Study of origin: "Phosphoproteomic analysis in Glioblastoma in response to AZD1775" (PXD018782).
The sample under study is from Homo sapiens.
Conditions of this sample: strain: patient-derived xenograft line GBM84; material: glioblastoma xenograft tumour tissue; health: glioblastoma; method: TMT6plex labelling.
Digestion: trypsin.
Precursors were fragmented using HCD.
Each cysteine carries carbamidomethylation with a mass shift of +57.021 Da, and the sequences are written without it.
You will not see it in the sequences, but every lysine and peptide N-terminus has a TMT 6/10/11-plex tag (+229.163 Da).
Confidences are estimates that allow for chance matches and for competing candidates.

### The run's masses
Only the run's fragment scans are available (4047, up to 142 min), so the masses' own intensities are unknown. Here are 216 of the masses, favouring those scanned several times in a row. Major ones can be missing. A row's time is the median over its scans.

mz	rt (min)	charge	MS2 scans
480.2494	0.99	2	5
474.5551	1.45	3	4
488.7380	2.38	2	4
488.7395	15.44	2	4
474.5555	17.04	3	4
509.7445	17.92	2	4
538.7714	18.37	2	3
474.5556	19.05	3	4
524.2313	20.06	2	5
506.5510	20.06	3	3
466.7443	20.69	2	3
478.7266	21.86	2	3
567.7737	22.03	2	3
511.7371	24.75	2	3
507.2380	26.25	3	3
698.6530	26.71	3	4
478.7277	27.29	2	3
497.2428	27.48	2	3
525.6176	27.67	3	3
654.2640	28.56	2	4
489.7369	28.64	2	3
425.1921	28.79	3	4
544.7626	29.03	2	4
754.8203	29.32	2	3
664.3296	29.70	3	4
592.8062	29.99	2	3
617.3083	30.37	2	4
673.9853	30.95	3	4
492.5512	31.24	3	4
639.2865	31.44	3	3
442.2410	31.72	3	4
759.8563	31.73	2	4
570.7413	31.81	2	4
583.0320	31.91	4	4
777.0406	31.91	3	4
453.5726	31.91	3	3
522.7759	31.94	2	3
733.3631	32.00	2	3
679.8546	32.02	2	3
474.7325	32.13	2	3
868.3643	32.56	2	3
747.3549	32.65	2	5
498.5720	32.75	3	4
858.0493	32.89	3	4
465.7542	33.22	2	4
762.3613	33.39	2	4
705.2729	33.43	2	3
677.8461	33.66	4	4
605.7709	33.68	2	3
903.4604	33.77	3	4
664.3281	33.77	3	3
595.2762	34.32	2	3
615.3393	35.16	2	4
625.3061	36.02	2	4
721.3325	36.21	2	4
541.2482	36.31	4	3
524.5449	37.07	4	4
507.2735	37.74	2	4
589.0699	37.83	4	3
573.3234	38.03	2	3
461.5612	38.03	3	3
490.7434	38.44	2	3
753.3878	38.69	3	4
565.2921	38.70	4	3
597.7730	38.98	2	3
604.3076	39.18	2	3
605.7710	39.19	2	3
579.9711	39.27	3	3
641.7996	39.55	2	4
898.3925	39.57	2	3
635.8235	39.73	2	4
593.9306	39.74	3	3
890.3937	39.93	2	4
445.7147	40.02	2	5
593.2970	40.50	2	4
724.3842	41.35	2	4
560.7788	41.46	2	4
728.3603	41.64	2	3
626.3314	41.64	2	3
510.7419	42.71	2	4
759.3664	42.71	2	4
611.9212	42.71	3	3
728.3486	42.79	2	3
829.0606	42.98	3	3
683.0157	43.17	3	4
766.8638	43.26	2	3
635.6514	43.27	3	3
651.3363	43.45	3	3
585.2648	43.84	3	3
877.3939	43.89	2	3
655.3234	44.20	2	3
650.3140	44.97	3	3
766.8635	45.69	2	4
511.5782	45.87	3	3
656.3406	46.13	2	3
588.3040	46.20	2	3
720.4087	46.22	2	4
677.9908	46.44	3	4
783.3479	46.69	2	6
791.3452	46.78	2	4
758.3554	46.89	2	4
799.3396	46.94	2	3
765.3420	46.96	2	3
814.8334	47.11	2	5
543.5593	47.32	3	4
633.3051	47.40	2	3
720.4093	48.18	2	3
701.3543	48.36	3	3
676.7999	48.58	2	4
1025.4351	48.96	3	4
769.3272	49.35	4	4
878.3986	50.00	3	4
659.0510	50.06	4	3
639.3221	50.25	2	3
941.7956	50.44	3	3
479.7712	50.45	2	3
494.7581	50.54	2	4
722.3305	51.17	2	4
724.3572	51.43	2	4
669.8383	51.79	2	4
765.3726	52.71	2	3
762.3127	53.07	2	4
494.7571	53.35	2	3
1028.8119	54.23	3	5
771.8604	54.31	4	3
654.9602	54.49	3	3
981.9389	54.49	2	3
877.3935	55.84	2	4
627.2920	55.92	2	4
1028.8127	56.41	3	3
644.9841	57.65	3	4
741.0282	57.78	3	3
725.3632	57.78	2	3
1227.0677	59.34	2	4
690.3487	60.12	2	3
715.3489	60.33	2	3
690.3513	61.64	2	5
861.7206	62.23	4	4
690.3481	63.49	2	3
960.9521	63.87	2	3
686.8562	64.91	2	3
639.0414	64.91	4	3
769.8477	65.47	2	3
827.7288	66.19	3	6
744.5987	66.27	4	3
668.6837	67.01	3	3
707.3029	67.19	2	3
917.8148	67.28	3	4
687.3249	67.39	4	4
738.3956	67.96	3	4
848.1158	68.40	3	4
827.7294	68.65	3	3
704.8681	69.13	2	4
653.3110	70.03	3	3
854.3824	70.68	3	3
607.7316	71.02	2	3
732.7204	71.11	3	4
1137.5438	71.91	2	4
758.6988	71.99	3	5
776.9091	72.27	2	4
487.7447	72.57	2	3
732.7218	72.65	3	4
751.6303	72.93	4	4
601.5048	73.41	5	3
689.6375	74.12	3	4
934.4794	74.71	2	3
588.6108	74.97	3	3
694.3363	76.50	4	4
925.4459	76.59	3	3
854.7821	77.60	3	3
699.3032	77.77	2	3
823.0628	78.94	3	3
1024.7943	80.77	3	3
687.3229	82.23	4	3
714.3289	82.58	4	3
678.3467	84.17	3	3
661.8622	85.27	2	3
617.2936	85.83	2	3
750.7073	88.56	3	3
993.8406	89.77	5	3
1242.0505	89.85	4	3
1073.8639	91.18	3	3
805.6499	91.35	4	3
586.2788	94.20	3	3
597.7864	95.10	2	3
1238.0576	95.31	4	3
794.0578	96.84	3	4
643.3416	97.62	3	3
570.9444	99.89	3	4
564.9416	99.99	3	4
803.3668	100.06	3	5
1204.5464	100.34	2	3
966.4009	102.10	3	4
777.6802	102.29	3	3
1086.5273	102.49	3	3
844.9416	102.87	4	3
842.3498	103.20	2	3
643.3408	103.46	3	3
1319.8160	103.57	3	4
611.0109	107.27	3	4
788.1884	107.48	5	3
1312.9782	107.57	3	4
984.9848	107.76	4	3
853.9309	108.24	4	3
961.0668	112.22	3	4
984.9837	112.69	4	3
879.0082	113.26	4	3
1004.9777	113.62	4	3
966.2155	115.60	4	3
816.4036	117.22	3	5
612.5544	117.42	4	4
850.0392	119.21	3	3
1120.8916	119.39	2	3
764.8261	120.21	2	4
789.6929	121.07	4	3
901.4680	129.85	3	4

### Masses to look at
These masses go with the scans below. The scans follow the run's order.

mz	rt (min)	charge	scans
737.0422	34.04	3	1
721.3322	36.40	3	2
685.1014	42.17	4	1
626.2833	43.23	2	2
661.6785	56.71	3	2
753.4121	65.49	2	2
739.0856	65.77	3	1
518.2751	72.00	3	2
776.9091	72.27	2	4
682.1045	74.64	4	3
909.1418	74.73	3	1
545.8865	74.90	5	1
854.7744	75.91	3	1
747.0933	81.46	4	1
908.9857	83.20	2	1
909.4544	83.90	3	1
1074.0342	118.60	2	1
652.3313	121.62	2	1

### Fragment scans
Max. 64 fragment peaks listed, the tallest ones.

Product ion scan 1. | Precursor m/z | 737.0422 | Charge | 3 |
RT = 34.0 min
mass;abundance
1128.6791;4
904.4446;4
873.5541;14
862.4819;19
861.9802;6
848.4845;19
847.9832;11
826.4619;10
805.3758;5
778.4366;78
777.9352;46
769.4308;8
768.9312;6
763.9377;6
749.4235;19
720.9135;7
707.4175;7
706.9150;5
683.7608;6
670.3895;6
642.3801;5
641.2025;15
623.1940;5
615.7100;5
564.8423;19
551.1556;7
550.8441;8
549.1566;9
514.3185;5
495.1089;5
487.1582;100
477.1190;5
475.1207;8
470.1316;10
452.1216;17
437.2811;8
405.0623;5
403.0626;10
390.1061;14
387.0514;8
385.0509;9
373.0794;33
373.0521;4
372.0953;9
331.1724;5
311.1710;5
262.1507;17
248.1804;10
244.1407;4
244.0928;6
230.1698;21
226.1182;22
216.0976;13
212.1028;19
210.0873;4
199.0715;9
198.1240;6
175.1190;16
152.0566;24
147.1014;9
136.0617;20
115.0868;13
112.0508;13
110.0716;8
Likeliest peptide: SQAKPGTPGGTGGPAPQY(+79.97) (prob. 99%)
Interpreted peaks: 212.1028 [int(PGG)], 216.0976 [int(GGT)], 226.1182 [int(GPA)], 230.1698 [tag ion], 372.0953 [y2-H2O], 373.0794 [y2-NH3], 390.1061 [y2], 437.2811 [b4++], 470.1316 [y3-NH3], 487.1582 [y3], 514.3185 [b6++], 564.8423 [b7++], 670.3895 [b10++], 720.9135 [b11++], 749.4235 [b12++], 768.9312 [b13-H2O++], 769.4308 [b13-H2O++ isotope], 777.9352 [b13++], 778.4366 [b13++ isotope], 826.4619 [b14++], 861.9802 [b15++], 873.5541 [b4], 1128.6791 [b7]

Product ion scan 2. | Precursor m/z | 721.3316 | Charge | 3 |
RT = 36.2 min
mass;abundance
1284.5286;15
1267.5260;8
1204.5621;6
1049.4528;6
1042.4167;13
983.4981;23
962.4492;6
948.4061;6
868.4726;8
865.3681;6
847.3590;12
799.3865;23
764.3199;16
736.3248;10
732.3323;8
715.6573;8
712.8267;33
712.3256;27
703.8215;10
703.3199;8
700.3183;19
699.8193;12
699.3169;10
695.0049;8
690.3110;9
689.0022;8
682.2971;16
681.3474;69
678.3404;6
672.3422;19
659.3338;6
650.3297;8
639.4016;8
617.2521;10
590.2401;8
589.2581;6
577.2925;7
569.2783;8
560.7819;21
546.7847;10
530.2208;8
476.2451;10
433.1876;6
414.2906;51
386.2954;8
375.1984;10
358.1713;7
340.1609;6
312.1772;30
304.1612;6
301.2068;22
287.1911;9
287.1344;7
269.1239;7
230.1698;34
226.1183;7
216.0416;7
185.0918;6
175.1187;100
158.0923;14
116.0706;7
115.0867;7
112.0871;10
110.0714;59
Likeliest peptide: ALPQNDDHY(+79.97)VMQEHR (prob. 99%)
Interpreted peaks: 110.0714 [imm H], 112.0871 [imm R-NH3], 158.0923 [y1-NH3], 175.1187 [y1], 216.0416 [imm Y(ph)], 226.1183 [int(PQ)], 230.1698 [tag ion], 301.2068 [b1], 312.1772 [y2], 340.1609 [int(PQN)], 386.2954 [a2], 414.2906 [b2], 560.7819 [b8++], 569.2783 [y4], 590.2401 [y8++], 639.4016 [b4], 682.2971 [b9++], 700.3183 [y5], 715.6573 [precursor-NH3+++], 799.3865 [y6], 868.4726 [b6], 983.4981 [b7], 1042.4167 [y7]

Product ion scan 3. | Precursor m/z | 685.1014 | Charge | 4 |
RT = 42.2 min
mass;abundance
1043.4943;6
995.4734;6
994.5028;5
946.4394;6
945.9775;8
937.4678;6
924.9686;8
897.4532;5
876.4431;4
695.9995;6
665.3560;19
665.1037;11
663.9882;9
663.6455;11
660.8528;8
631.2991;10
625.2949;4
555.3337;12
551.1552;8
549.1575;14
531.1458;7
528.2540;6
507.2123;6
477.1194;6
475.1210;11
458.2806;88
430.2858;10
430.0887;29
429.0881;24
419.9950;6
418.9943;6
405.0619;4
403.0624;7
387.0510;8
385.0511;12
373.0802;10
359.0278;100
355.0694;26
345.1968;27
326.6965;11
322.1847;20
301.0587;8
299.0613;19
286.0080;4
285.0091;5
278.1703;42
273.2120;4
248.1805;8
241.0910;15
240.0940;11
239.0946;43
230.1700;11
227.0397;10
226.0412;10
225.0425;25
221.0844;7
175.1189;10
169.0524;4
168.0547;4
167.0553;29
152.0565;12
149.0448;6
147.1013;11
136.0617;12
Likeliest peptide: DLPPPPPPDRPY(+79.97)SVGAESRPQR (prob. 50%); alternatively DLPPPPPPDRPYS(+79.97)VGAESRPQR (prob. 30%); alternatively DLPPPPPPDRPYSVGAES(+79.97)RPQR (prob. 5%)
The peaks do not settle the modification site.
Interpreted peaks (top candidate): 175.1189 [y1], 230.1700 [tag ion], 322.1847 [y5++], 345.1968 [b1], 430.2858 [a2], 458.2806 [b2], 528.2540 [y13+++], 555.3337 [b3], 631.2991 [y16+++], 663.6455 [y17+++], 695.9995 [y18+++], 946.4394 [y16++], 1043.4943 [y18++]

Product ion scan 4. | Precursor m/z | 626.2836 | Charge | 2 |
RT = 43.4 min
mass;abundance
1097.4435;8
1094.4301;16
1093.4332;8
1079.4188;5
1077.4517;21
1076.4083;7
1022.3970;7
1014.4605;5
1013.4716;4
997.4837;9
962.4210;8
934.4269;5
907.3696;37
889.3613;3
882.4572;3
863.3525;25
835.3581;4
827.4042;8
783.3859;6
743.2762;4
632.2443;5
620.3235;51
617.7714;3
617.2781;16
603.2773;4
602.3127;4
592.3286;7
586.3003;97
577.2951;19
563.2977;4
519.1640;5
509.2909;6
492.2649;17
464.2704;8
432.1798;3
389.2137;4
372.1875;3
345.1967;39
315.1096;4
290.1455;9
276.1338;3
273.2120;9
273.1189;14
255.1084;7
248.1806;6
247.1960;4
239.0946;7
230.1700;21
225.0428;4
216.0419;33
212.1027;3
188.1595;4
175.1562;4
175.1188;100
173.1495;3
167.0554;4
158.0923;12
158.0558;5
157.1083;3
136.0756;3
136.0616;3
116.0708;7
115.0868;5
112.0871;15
Likeliest peptide: DFQY(+79.97)VDR (prob. 99%)
Interpreted peaks: 112.0871 [imm R-NH3], 136.0756 [imm Y], 157.1083 [y1-H2O], 158.0923 [y1-NH3], 175.1188 [y1], 216.0419 [imm Y(ph)], 230.1700 [tag ion], 273.1189 [y2-NH3], 276.1338 [int(FQ)], 290.1455 [y2], 345.1967 [b1], 372.1875 [y3-NH3], 389.2137 [y3], 464.2704 [a2], 492.2649 [b2], 519.1640 [int(FQY(+79.97))], 577.2951 [precursor-H3PO4++], 592.3286 [a3], 602.3127 [b3-H2O], 617.2781 [precursor-H2O++], 617.7714 [precursor-NH3++], 620.3235 [b3], 632.2443 [y4], 743.2762 [y5-NH3], 835.3581 [a4], 863.3525 [b4], 889.3613 [y6-H2O], 907.3696 [y6], 934.4269 [a5], 962.4210 [b5], 1077.4517 [b6]

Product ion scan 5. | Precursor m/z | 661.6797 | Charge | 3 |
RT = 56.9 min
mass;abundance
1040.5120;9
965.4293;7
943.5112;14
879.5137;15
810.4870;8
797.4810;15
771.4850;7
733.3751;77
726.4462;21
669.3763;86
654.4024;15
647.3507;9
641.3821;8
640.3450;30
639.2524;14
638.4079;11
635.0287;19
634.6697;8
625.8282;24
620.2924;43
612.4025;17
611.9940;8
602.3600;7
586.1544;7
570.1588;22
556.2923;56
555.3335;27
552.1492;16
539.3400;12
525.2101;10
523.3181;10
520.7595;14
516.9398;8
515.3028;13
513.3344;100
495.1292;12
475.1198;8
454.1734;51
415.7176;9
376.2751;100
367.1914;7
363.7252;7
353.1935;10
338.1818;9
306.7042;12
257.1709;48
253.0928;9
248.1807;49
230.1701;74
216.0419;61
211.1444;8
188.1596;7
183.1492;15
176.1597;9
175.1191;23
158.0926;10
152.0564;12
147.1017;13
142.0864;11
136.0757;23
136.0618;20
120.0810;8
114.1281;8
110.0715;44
Likeliest peptide: M(+15.99)QDIPIY(+79.97)ANVHK (prob. 99%)
Interpreted peaks: 110.0715 [imm H], 136.0757 [imm Y], 216.0419 [imm Y(ph)], 230.1701 [tag ion], 257.1709 [y2++], 306.7042 [y3++], 363.7252 [y4++], 376.2751 [y1], 454.1734 [int(PIY(+79.97))], 513.3344 [y2], 520.7595 [y6++], 525.2101 [int(PIY(+79.97)A)], 556.2923 [b3-CH4SO], 612.4025 [y3], 620.2924 [b3], 625.8282 [y8++], 639.2524 [int(PIY(+79.97)AN)], 640.3450 [precursor-CH4SO+++], 669.3763 [b4-CH4SO], 726.4462 [y4], 733.3751 [b4], 797.4810 [y5], 879.5137 [b6-CH4SO], 943.5112 [b6], 1040.5120 [y6]

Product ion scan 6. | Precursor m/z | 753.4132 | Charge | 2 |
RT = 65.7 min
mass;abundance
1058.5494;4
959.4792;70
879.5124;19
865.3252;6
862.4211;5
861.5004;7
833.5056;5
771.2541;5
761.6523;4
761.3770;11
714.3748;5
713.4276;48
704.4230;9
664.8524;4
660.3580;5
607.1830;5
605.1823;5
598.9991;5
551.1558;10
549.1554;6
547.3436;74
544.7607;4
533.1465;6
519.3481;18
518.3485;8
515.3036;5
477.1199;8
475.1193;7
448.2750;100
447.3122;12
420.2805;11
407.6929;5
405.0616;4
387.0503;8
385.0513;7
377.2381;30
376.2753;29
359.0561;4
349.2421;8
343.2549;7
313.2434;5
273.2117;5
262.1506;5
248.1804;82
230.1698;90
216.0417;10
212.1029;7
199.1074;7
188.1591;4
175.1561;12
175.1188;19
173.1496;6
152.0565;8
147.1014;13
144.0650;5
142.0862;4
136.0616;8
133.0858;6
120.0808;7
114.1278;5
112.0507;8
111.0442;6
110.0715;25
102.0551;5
Likeliest peptide: FAVPTY(+79.97)AAK (prob. 98%)
Interpreted peaks: 120.0808 [imm F], 199.1074 [int(PT)], 216.0417 [imm Y(ph)], 230.1698 [tag ion], 349.2421 [a1], 376.2753 [y1], 377.2381 [b1], 420.2805 [a2], 447.3122 [y2], 448.2750 [b2], 518.3485 [y3], 519.3481 [a3], 547.3436 [b3], 704.4230 [precursor-H3PO4++], 761.3770 [y4], 862.4211 [y5], 959.4792 [y6], 1058.5494 [y7]

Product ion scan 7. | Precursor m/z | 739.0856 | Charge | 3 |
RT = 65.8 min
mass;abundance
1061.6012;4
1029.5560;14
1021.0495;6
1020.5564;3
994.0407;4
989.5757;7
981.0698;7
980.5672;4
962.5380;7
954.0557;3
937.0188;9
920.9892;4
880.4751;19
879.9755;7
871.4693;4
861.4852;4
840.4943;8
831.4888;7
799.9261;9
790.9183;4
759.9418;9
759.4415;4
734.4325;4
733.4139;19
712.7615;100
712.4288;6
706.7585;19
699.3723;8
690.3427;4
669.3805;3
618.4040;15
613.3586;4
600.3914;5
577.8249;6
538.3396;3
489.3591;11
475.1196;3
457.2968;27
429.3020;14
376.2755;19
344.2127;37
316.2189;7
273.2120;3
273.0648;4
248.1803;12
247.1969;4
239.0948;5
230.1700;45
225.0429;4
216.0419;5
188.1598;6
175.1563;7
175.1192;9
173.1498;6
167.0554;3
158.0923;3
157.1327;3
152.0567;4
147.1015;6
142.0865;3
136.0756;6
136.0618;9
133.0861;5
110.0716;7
Likeliest peptide: NLPY(+79.97)KVTQDELK (prob. 99%)
Interpreted peaks: 136.0756 [imm Y], 216.0419 [imm Y(ph)], 230.1700 [tag ion], 316.2189 [a1], 344.2127 [b1], 376.2755 [y1], 429.3020 [a2], 457.2968 [b2], 489.3591 [y2], 577.8249 [b5++], 600.3914 [y3-H2O], 618.4040 [y3], 733.4139 [precursor-NH3+++], 861.4852 [y5], 871.4693 [y10-NH3++], 879.9755 [y10++], 962.5380 [y6], 1061.6012 [y7]

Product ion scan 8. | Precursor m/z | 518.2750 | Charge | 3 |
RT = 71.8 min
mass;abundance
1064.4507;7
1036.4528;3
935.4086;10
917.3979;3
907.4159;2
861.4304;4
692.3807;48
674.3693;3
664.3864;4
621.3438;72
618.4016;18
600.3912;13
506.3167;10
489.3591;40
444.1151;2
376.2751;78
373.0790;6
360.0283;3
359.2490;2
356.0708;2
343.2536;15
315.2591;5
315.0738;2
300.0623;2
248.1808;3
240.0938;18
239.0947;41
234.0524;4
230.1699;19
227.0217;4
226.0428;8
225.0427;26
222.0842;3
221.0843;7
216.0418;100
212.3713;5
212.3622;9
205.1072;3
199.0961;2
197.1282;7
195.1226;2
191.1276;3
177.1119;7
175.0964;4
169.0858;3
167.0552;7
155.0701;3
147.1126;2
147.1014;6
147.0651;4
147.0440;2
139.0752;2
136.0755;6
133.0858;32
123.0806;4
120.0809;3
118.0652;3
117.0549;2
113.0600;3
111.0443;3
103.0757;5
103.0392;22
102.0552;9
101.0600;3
Likeliest peptide: LYDAY(+79.97)ELK (prob. 99%)
Interpreted peaks: 102.0552 [imm E], 136.0755 [imm Y], 216.0418 [imm Y(ph)], 230.1699 [tag ion], 315.0738 [int(AY(+79.97))], 315.2591 [a1], 343.2536 [b1], 359.2490 [y1-NH3], 373.0790 [int(Y(+79.97)E)], 376.2751 [y1], 444.1151 [int(AY(+79.97)E)], 489.3591 [y2], 506.3167 [b2], 600.3912 [y3-H2O], 618.4016 [y3], 621.3438 [b3], 664.3864 [a4], 674.3693 [b4-H2O], 692.3807 [b4], 861.4304 [y4], 907.4159 [a5], 917.3979 [b5-H2O], 935.4086 [b5], 1036.4528 [a6], 1064.4507 [b6]

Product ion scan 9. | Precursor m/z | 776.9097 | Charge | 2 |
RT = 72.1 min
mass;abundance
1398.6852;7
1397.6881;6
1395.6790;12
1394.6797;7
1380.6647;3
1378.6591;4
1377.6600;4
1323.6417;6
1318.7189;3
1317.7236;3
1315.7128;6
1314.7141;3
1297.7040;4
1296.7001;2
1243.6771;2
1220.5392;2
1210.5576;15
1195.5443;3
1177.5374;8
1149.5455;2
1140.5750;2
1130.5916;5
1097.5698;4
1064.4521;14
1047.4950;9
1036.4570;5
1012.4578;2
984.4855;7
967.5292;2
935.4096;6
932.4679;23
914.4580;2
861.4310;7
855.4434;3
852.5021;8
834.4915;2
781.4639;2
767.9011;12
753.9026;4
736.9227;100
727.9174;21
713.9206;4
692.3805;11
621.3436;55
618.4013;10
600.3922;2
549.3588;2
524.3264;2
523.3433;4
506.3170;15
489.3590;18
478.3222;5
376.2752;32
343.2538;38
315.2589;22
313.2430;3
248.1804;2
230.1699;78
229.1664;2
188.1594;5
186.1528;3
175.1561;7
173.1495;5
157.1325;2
The same neutral mass as scan 8, at another charge and at about the same time. The peaks in common include scan 8's b3, b4, b5, b6, y1, y2, y3 and y4.
Likeliest peptide: LYDAY(+79.97)ELK (prob. 99%)
Interpreted peaks: 230.1699 [tag ion], 315.2589 [a1], 343.2538 [b1], 376.2752 [y1], 478.3222 [a2], 489.3590 [y2], 506.3170 [b2], 600.3922 [y3-H2O], 618.4013 [y3], 621.3436 [b3], 692.3805 [b4], 727.9174 [precursor-H3PO4++], 767.9011 [precursor-H2O++], 861.4310 [y4], 914.4580 [y5-H2O], 932.4679 [y5], 935.4096 [b5], 1036.4570 [a6], 1047.4950 [y6], 1064.4521 [b6], 1149.5455 [a7], 1177.5374 [b7], 1210.5576 [y7]

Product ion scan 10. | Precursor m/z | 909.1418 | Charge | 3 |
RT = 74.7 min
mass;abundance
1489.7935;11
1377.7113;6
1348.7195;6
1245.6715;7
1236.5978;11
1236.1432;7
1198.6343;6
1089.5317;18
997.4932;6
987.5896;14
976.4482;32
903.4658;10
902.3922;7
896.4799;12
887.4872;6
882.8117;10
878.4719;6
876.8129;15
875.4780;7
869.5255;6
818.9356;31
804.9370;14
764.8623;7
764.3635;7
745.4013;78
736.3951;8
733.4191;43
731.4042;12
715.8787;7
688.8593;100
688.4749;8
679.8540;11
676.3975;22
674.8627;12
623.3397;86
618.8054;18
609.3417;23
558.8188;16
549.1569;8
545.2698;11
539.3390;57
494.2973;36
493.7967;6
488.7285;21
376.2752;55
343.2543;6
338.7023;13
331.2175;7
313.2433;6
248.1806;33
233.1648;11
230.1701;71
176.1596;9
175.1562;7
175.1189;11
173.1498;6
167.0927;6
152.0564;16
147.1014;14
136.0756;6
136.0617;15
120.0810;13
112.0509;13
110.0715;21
Likeliest peptide: TKPSDEEMLFIY(+79.97)GHYK (prob. 99%)
Interpreted peaks: 110.0715 [imm H], 120.0810 [imm F], 136.0756 [imm Y], 230.1701 [tag ion], 331.2175 [b1], 338.7023 [y3++], 376.2752 [y1], 488.7285 [y5++], 494.2973 [b5++], 539.3390 [y2], 545.2698 [y6++], 558.8188 [b6++], 618.8054 [y7++], 623.3397 [b7++], 676.3975 [y3], 679.8540 [b8-H2O++], 688.4749 [b2], 688.8593 [b8++], 733.4191 [y4], 736.3951 [b9-H2O++], 745.4013 [b9++], 818.9356 [b10++], 875.4780 [b11++], 903.4658 [precursor-NH3+++], 976.4482 [y5], 987.5896 [b5], 1089.5317 [y6], 1236.5978 [y7], 1245.6715 [b7], 1489.7935 [b9]

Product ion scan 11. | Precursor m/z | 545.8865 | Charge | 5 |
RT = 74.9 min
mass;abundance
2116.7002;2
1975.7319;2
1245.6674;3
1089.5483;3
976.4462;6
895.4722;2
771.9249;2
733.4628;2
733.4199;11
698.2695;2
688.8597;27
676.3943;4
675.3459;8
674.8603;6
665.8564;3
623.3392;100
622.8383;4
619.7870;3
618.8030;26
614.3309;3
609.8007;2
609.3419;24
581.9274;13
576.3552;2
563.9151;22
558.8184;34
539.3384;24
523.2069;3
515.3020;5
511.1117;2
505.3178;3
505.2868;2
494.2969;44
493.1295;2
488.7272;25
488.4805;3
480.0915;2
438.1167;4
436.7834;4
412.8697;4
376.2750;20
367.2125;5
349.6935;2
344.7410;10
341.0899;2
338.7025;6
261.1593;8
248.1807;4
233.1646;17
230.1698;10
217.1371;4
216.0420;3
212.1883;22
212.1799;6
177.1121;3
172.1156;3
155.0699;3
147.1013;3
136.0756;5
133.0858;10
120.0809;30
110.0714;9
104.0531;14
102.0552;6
The same neutral mass as scan 10, in a different charge state and at about the same time. The peaks in common include scan 10's y1, y2, y3, y3++, y4, y5, y5++ and y7++.
Likeliest peptide: TKPSDEEMLFIY(+79.97)GHYK (prob. 99%)
Interpreted peaks: 102.0552 [imm E], 104.0531 [imm M], 110.0714 [imm H], 120.0809 [imm F], 136.0756 [imm Y], 216.0420 [imm Y(ph)], 230.1698 [tag ion], 233.1646 [int(LF-CO)], 261.1593 [int(LF)], 338.7025 [y3++], 344.7410 [b2++], 367.2125 [y4++], 376.2750 [y1], 412.8697 [y7+++], 436.7834 [b4++], 438.1167 [int(Y(+79.97)GH)], 488.7272 [y5++], 494.2969 [b5++], 505.2868 [int(MLFI)], 539.3384 [y2], 558.8184 [b6++], 614.3309 [b7-H2O++], 618.8030 [y7++], 623.3392 [b7++], 675.3459 [y8++], 676.3943 [y3], 688.8597 [b8++], 733.4199 [y4], 976.4462 [y5], 1245.6674 [b7]

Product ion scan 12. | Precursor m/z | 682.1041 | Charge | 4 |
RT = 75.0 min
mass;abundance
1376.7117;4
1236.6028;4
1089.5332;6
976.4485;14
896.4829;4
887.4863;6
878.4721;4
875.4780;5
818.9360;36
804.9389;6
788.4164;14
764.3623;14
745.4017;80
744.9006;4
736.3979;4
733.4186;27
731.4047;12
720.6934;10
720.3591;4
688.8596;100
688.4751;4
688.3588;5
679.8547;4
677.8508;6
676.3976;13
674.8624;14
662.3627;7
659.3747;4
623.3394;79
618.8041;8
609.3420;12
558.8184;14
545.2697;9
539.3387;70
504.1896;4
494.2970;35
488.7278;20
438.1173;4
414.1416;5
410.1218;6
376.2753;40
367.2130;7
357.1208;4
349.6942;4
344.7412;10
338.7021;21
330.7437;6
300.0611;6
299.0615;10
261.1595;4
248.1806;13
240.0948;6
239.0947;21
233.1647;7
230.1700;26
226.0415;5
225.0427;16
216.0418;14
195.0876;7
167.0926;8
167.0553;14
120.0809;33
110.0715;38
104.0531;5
Same neutral mass as scan 11, at another charge and at about the same time. The peaks in common include scan 11's y2, y3, y3++, y4, y4++, y5, y5++ and y7++.
Likeliest peptide: TKPSDEEMLFIY(+79.97)GHYK (prob. 98%)
Interpreted peaks: 104.0531 [imm M], 110.0715 [imm H], 120.0809 [imm F], 167.0926 [int(GH-CO)], 195.0876 [int(GH)], 216.0418 [imm Y(ph)], 230.1700 [tag ion], 233.1647 [int(LF-CO)], 261.1595 [int(LF)], 338.7021 [y3++], 344.7412 [b2++], 357.1208 [int(IY(+79.97))], 367.2130 [y4++], 376.2753 [y1], 414.1416 [int(IY(+79.97)G)], 438.1173 [int(Y(+79.97)GH)], 488.7278 [y5++], 494.2970 [b5++], 504.1896 [int(FIY(+79.97))], 539.3387 [y2], 545.2697 [y6++], 558.8184 [b6++], 618.8041 [y7++], 623.3394 [b7++], 659.3747 [y3-NH3], 676.3976 [y3], 677.8508 [precursor-NH3++++], 679.8547 [b8-H2O++], 688.4751 [b2], 688.8596 [b8++], 733.4186 [y4], 736.3979 [b9-H2O++], 745.4017 [b9++], 818.9360 [b10++], 875.4780 [b11++], 976.4485 [y5], 1089.5332 [y6], 1236.6028 [y7], 1376.7117 [b8]

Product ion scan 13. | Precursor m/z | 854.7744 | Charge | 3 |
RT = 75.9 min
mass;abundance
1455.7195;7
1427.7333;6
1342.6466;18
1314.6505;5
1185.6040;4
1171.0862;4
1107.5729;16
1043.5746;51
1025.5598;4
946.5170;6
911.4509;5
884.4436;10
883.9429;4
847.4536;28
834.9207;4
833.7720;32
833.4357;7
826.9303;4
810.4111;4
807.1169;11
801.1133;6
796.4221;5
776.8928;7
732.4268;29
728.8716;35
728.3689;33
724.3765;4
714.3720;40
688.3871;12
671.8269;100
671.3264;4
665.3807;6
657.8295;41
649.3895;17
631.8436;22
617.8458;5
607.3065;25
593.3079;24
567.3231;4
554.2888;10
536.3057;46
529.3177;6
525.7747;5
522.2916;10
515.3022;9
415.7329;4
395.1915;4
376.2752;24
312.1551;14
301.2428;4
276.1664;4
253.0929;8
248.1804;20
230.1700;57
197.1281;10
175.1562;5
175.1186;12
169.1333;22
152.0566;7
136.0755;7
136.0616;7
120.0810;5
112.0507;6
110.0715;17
Likeliest peptide: YKY(+79.97)GYEIPVDM(+15.99)LCK (prob. 60%); alternatively Y(+79.97)KYGYEIPVDM(+15.99)LCK (prob. 40%)
The peaks do not settle the modification site.
Interpreted peaks (top candidate): 136.0755 [imm Y], 230.1700 [tag ion], 312.1551 [int(PVD)], 376.2752 [y1], 522.2916 [y7-CH4SO++], 525.7747 [b4++], 536.3057 [y2], 554.2888 [y7++], 607.3065 [b5++], 649.3895 [y3], 671.8269 [b6++], 728.3689 [b7++], 728.8716 [b7++ isotope], 732.4268 [y4-CH4SO], 776.8928 [b8++], 796.4221 [y4], 833.4357 [precursor-CH4SO+++], 847.4536 [y5-CH4SO], 883.9429 [b10++], 911.4509 [y5], 946.5170 [y6-CH4SO], 1043.5746 [y7-CH4SO], 1107.5729 [y7], 1314.6505 [a6], 1342.6466 [b6], 1427.7333 [a7], 1455.7195 [b7]

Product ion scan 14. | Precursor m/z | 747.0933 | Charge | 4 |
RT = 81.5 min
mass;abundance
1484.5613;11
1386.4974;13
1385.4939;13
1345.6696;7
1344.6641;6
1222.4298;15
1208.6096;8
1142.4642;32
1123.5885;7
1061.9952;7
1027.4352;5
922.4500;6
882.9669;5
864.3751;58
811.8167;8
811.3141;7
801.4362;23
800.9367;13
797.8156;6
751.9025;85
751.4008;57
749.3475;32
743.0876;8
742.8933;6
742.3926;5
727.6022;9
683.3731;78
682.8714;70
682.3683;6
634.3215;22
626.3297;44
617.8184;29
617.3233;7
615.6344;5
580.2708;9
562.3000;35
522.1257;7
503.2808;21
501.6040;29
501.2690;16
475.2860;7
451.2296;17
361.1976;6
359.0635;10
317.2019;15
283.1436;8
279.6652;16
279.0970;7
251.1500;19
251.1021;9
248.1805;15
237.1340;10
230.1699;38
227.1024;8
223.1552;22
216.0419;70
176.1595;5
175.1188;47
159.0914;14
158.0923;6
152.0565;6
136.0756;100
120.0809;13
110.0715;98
Likeliest peptide: SWMDDYDY(+79.97)VHLQGKEEFER (prob. 95%)
Interpreted peaks: 110.0715 [imm H], 120.0809 [imm F], 136.0756 [imm Y], 158.0923 [y1-NH3], 159.0914 [imm W], 175.1188 [y1], 216.0419 [imm Y(ph)], 223.1552 [int(HL-CO)], 230.1699 [tag ion], 237.1340 [int(VH)], 251.1021 [int(DY-CO)], 251.1500 [int(HL)], 279.0970 [int(DY)], 317.2019 [b1], 359.0635 [int(DY(+79.97))], 451.2296 [y3], 475.2860 [a2], 501.2690 [y10+++], 501.6040 [y10+++ isotope], 503.2808 [b2], 522.1257 [int(YDY(+79.97))], 562.3000 [y7++], 580.2708 [y4], 617.3233 [y8-H2O++], 617.8184 [y8-NH3++], 626.3297 [y8++], 634.3215 [b3], 682.8714 [y9++], 683.3731 [y9++ isotope], 742.3926 [y10-H2O++], 742.8933 [y10-NH3++], 749.3475 [b4], 751.4008 [y10++], 751.9025 [y10++ isotope], 800.9367 [y11++], 801.4362 [y11++ isotope], 811.3141 [b10++], 811.8167 [b10++ isotope], 864.3751 [b5], 922.4500 [y12++], 1027.4352 [b6], 1123.5885 [y7], 1142.4642 [b7], 1385.4939 [b8], 1386.4974 [b8 isotope], 1484.5613 [b9]

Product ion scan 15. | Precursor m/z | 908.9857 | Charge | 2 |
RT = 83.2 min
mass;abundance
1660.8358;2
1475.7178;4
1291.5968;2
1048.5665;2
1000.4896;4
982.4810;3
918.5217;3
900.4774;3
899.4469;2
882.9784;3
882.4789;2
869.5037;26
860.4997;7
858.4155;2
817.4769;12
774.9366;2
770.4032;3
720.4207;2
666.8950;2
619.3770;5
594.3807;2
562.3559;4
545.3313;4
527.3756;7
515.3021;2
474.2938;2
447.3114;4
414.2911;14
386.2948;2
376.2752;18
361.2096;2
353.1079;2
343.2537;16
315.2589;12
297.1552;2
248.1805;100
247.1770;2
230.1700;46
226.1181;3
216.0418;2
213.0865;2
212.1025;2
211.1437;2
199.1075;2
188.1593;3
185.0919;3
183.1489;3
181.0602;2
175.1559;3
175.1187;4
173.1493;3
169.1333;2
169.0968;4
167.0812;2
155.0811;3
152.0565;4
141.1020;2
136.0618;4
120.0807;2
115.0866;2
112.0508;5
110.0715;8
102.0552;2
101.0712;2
Likeliest peptide: IALY(+79.97)ETPTGWK (prob. 99%)
Interpreted peaks: 102.0552 [imm E], 216.0418 [imm Y(ph)], 230.1700 [tag ion], 315.2589 [a1], 343.2537 [b1], 376.2752 [y1], 386.2948 [a2], 414.2911 [b2], 527.3756 [b3], 545.3313 [y2-NH3], 562.3559 [y2], 619.3770 [y3], 720.4207 [y4], 770.4032 [b4], 817.4769 [y5], 899.4469 [b5], 900.4774 [precursor-NH3++], 918.5217 [y6], 982.4810 [b6-H2O], 1000.4896 [b6]

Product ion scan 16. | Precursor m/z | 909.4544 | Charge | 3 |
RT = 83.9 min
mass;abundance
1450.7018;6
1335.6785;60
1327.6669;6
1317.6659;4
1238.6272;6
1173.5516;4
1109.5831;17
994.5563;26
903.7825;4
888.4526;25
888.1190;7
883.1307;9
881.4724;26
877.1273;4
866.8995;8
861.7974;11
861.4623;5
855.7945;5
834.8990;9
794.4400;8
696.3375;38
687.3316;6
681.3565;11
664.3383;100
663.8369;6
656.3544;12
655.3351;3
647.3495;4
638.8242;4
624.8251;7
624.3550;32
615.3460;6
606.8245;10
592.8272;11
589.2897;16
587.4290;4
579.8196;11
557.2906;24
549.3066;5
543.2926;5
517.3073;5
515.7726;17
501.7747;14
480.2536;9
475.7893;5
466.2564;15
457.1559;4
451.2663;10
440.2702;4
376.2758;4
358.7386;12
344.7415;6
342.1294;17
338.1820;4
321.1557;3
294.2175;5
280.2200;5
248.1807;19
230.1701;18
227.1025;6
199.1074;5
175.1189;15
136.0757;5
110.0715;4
Likeliest peptide: KEY(+79.97)AM(+15.99)VDPEDISITELYR (prob. 99%)
Interpreted peaks: 136.0757 [imm Y], 175.1189 [y1], 199.1074 [int(PE-CO)], 227.1025 [int(PE)], 230.1701 [tag ion], 294.2175 [b1++], 321.1557 [y2-NH3], 338.1820 [y2], 342.1294 [int(DPE)], 358.7386 [b2++], 451.2663 [y3], 457.1559 [int(DPED)], 480.2536 [b3++], 515.7726 [b4++], 587.4290 [b1], 589.2897 [b5++], 638.8242 [b6++], 681.3565 [y5], 687.3316 [b7-H2O++], 696.3375 [b7++], 794.4400 [y6], 866.8995 [b10++], 881.4724 [y7], 888.1190 [precursor-CH4SO+++], 903.7825 [precursor-NH3+++], 994.5563 [y8], 1109.5831 [y9], 1238.6272 [y10], 1317.6659 [y11-H2O], 1327.6669 [b7-CH4SO], 1335.6785 [y11], 1450.7018 [y12]

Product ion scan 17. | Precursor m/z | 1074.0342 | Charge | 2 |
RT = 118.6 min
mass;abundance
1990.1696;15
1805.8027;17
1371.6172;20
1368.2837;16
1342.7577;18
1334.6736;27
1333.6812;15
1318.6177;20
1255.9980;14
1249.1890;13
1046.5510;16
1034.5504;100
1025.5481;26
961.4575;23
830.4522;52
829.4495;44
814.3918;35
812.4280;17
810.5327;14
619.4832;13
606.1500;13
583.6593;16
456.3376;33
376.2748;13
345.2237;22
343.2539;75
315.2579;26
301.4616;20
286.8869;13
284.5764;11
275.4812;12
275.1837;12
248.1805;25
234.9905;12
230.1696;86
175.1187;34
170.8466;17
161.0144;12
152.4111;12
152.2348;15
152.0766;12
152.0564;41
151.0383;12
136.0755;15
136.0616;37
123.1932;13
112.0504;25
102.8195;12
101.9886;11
Likeliest peptide: LIY(+79.97)DFIEDQGGLEAVR (prob. 90%)
Interpreted peaks: 136.0755 [imm Y], 175.1187 [y1], 230.1696 [tag ion], 315.2579 [a1], 343.2539 [b1], 345.2237 [y3], 456.3376 [b2], 812.4280 [y8-NH3], 814.3918 [b4], 829.4495 [y8], 961.4575 [b5], 1318.6177 [b8], 1333.6812 [y12]

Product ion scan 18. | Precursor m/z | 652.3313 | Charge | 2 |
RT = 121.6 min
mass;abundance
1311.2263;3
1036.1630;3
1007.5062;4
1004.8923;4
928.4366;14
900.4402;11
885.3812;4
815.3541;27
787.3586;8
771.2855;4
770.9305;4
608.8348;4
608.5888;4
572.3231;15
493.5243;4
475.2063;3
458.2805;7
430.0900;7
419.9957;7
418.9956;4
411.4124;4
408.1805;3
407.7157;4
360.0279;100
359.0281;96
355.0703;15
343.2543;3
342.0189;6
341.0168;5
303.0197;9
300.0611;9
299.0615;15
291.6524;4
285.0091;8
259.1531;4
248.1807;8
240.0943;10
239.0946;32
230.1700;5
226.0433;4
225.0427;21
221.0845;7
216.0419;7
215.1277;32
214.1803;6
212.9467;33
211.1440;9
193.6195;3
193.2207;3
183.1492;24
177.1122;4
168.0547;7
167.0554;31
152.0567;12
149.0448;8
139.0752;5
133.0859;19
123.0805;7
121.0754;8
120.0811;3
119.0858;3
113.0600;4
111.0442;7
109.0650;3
Likeliest peptide: IDNY(+79.97)IPIF (prob. 90%)
Interpreted peaks: 120.0811 [imm F], 216.0419 [imm Y(ph)], 230.1700 [tag ion], 343.2543 [b1], 458.2805 [b2], 572.3231 [b3], 787.3586 [a4], 815.3541 [b4], 900.4402 [a5], 928.4366 [b5]

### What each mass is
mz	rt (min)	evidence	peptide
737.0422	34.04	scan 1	SQAKPGTPGGTGGPAPQY(+79.97)
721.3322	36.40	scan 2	ALPQNDDHY(+79.97)VMQEHR
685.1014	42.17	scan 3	DLPPPPPPDRPY(+79.97)SVGAESRPQR (site uncertain)
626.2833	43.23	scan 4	DFQY(+79.97)VDR
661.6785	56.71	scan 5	M(+15.99)QDIPIY(+79.97)ANVHK
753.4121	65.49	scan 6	FAVPTY(+79.97)AAK
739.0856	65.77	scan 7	NLPY(+79.97)KVTQDELK
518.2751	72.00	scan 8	LYDAY(+79.97)ELK
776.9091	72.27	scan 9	LYDAY(+79.97)ELK
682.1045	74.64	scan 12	TKPSDEEMLFIY(+79.97)GHYK
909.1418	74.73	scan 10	TKPSDEEMLFIY(+79.97)GHYK
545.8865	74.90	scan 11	TKPSDEEMLFIY(+79.97)GHYK
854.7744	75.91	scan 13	YKY(+79.97)GYEIPVDM(+15.99)LCK (site uncertain)
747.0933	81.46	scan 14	SWMDDYDY(+79.97)VHLQGKEEFER
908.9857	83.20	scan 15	IALY(+79.97)ETPTGWK
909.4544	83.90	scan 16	KEY(+79.97)AM(+15.99)VDPEDISITELYR
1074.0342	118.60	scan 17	LIY(+79.97)DFIEDQGGLEAVR
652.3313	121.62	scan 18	IDNY(+79.97)IPIF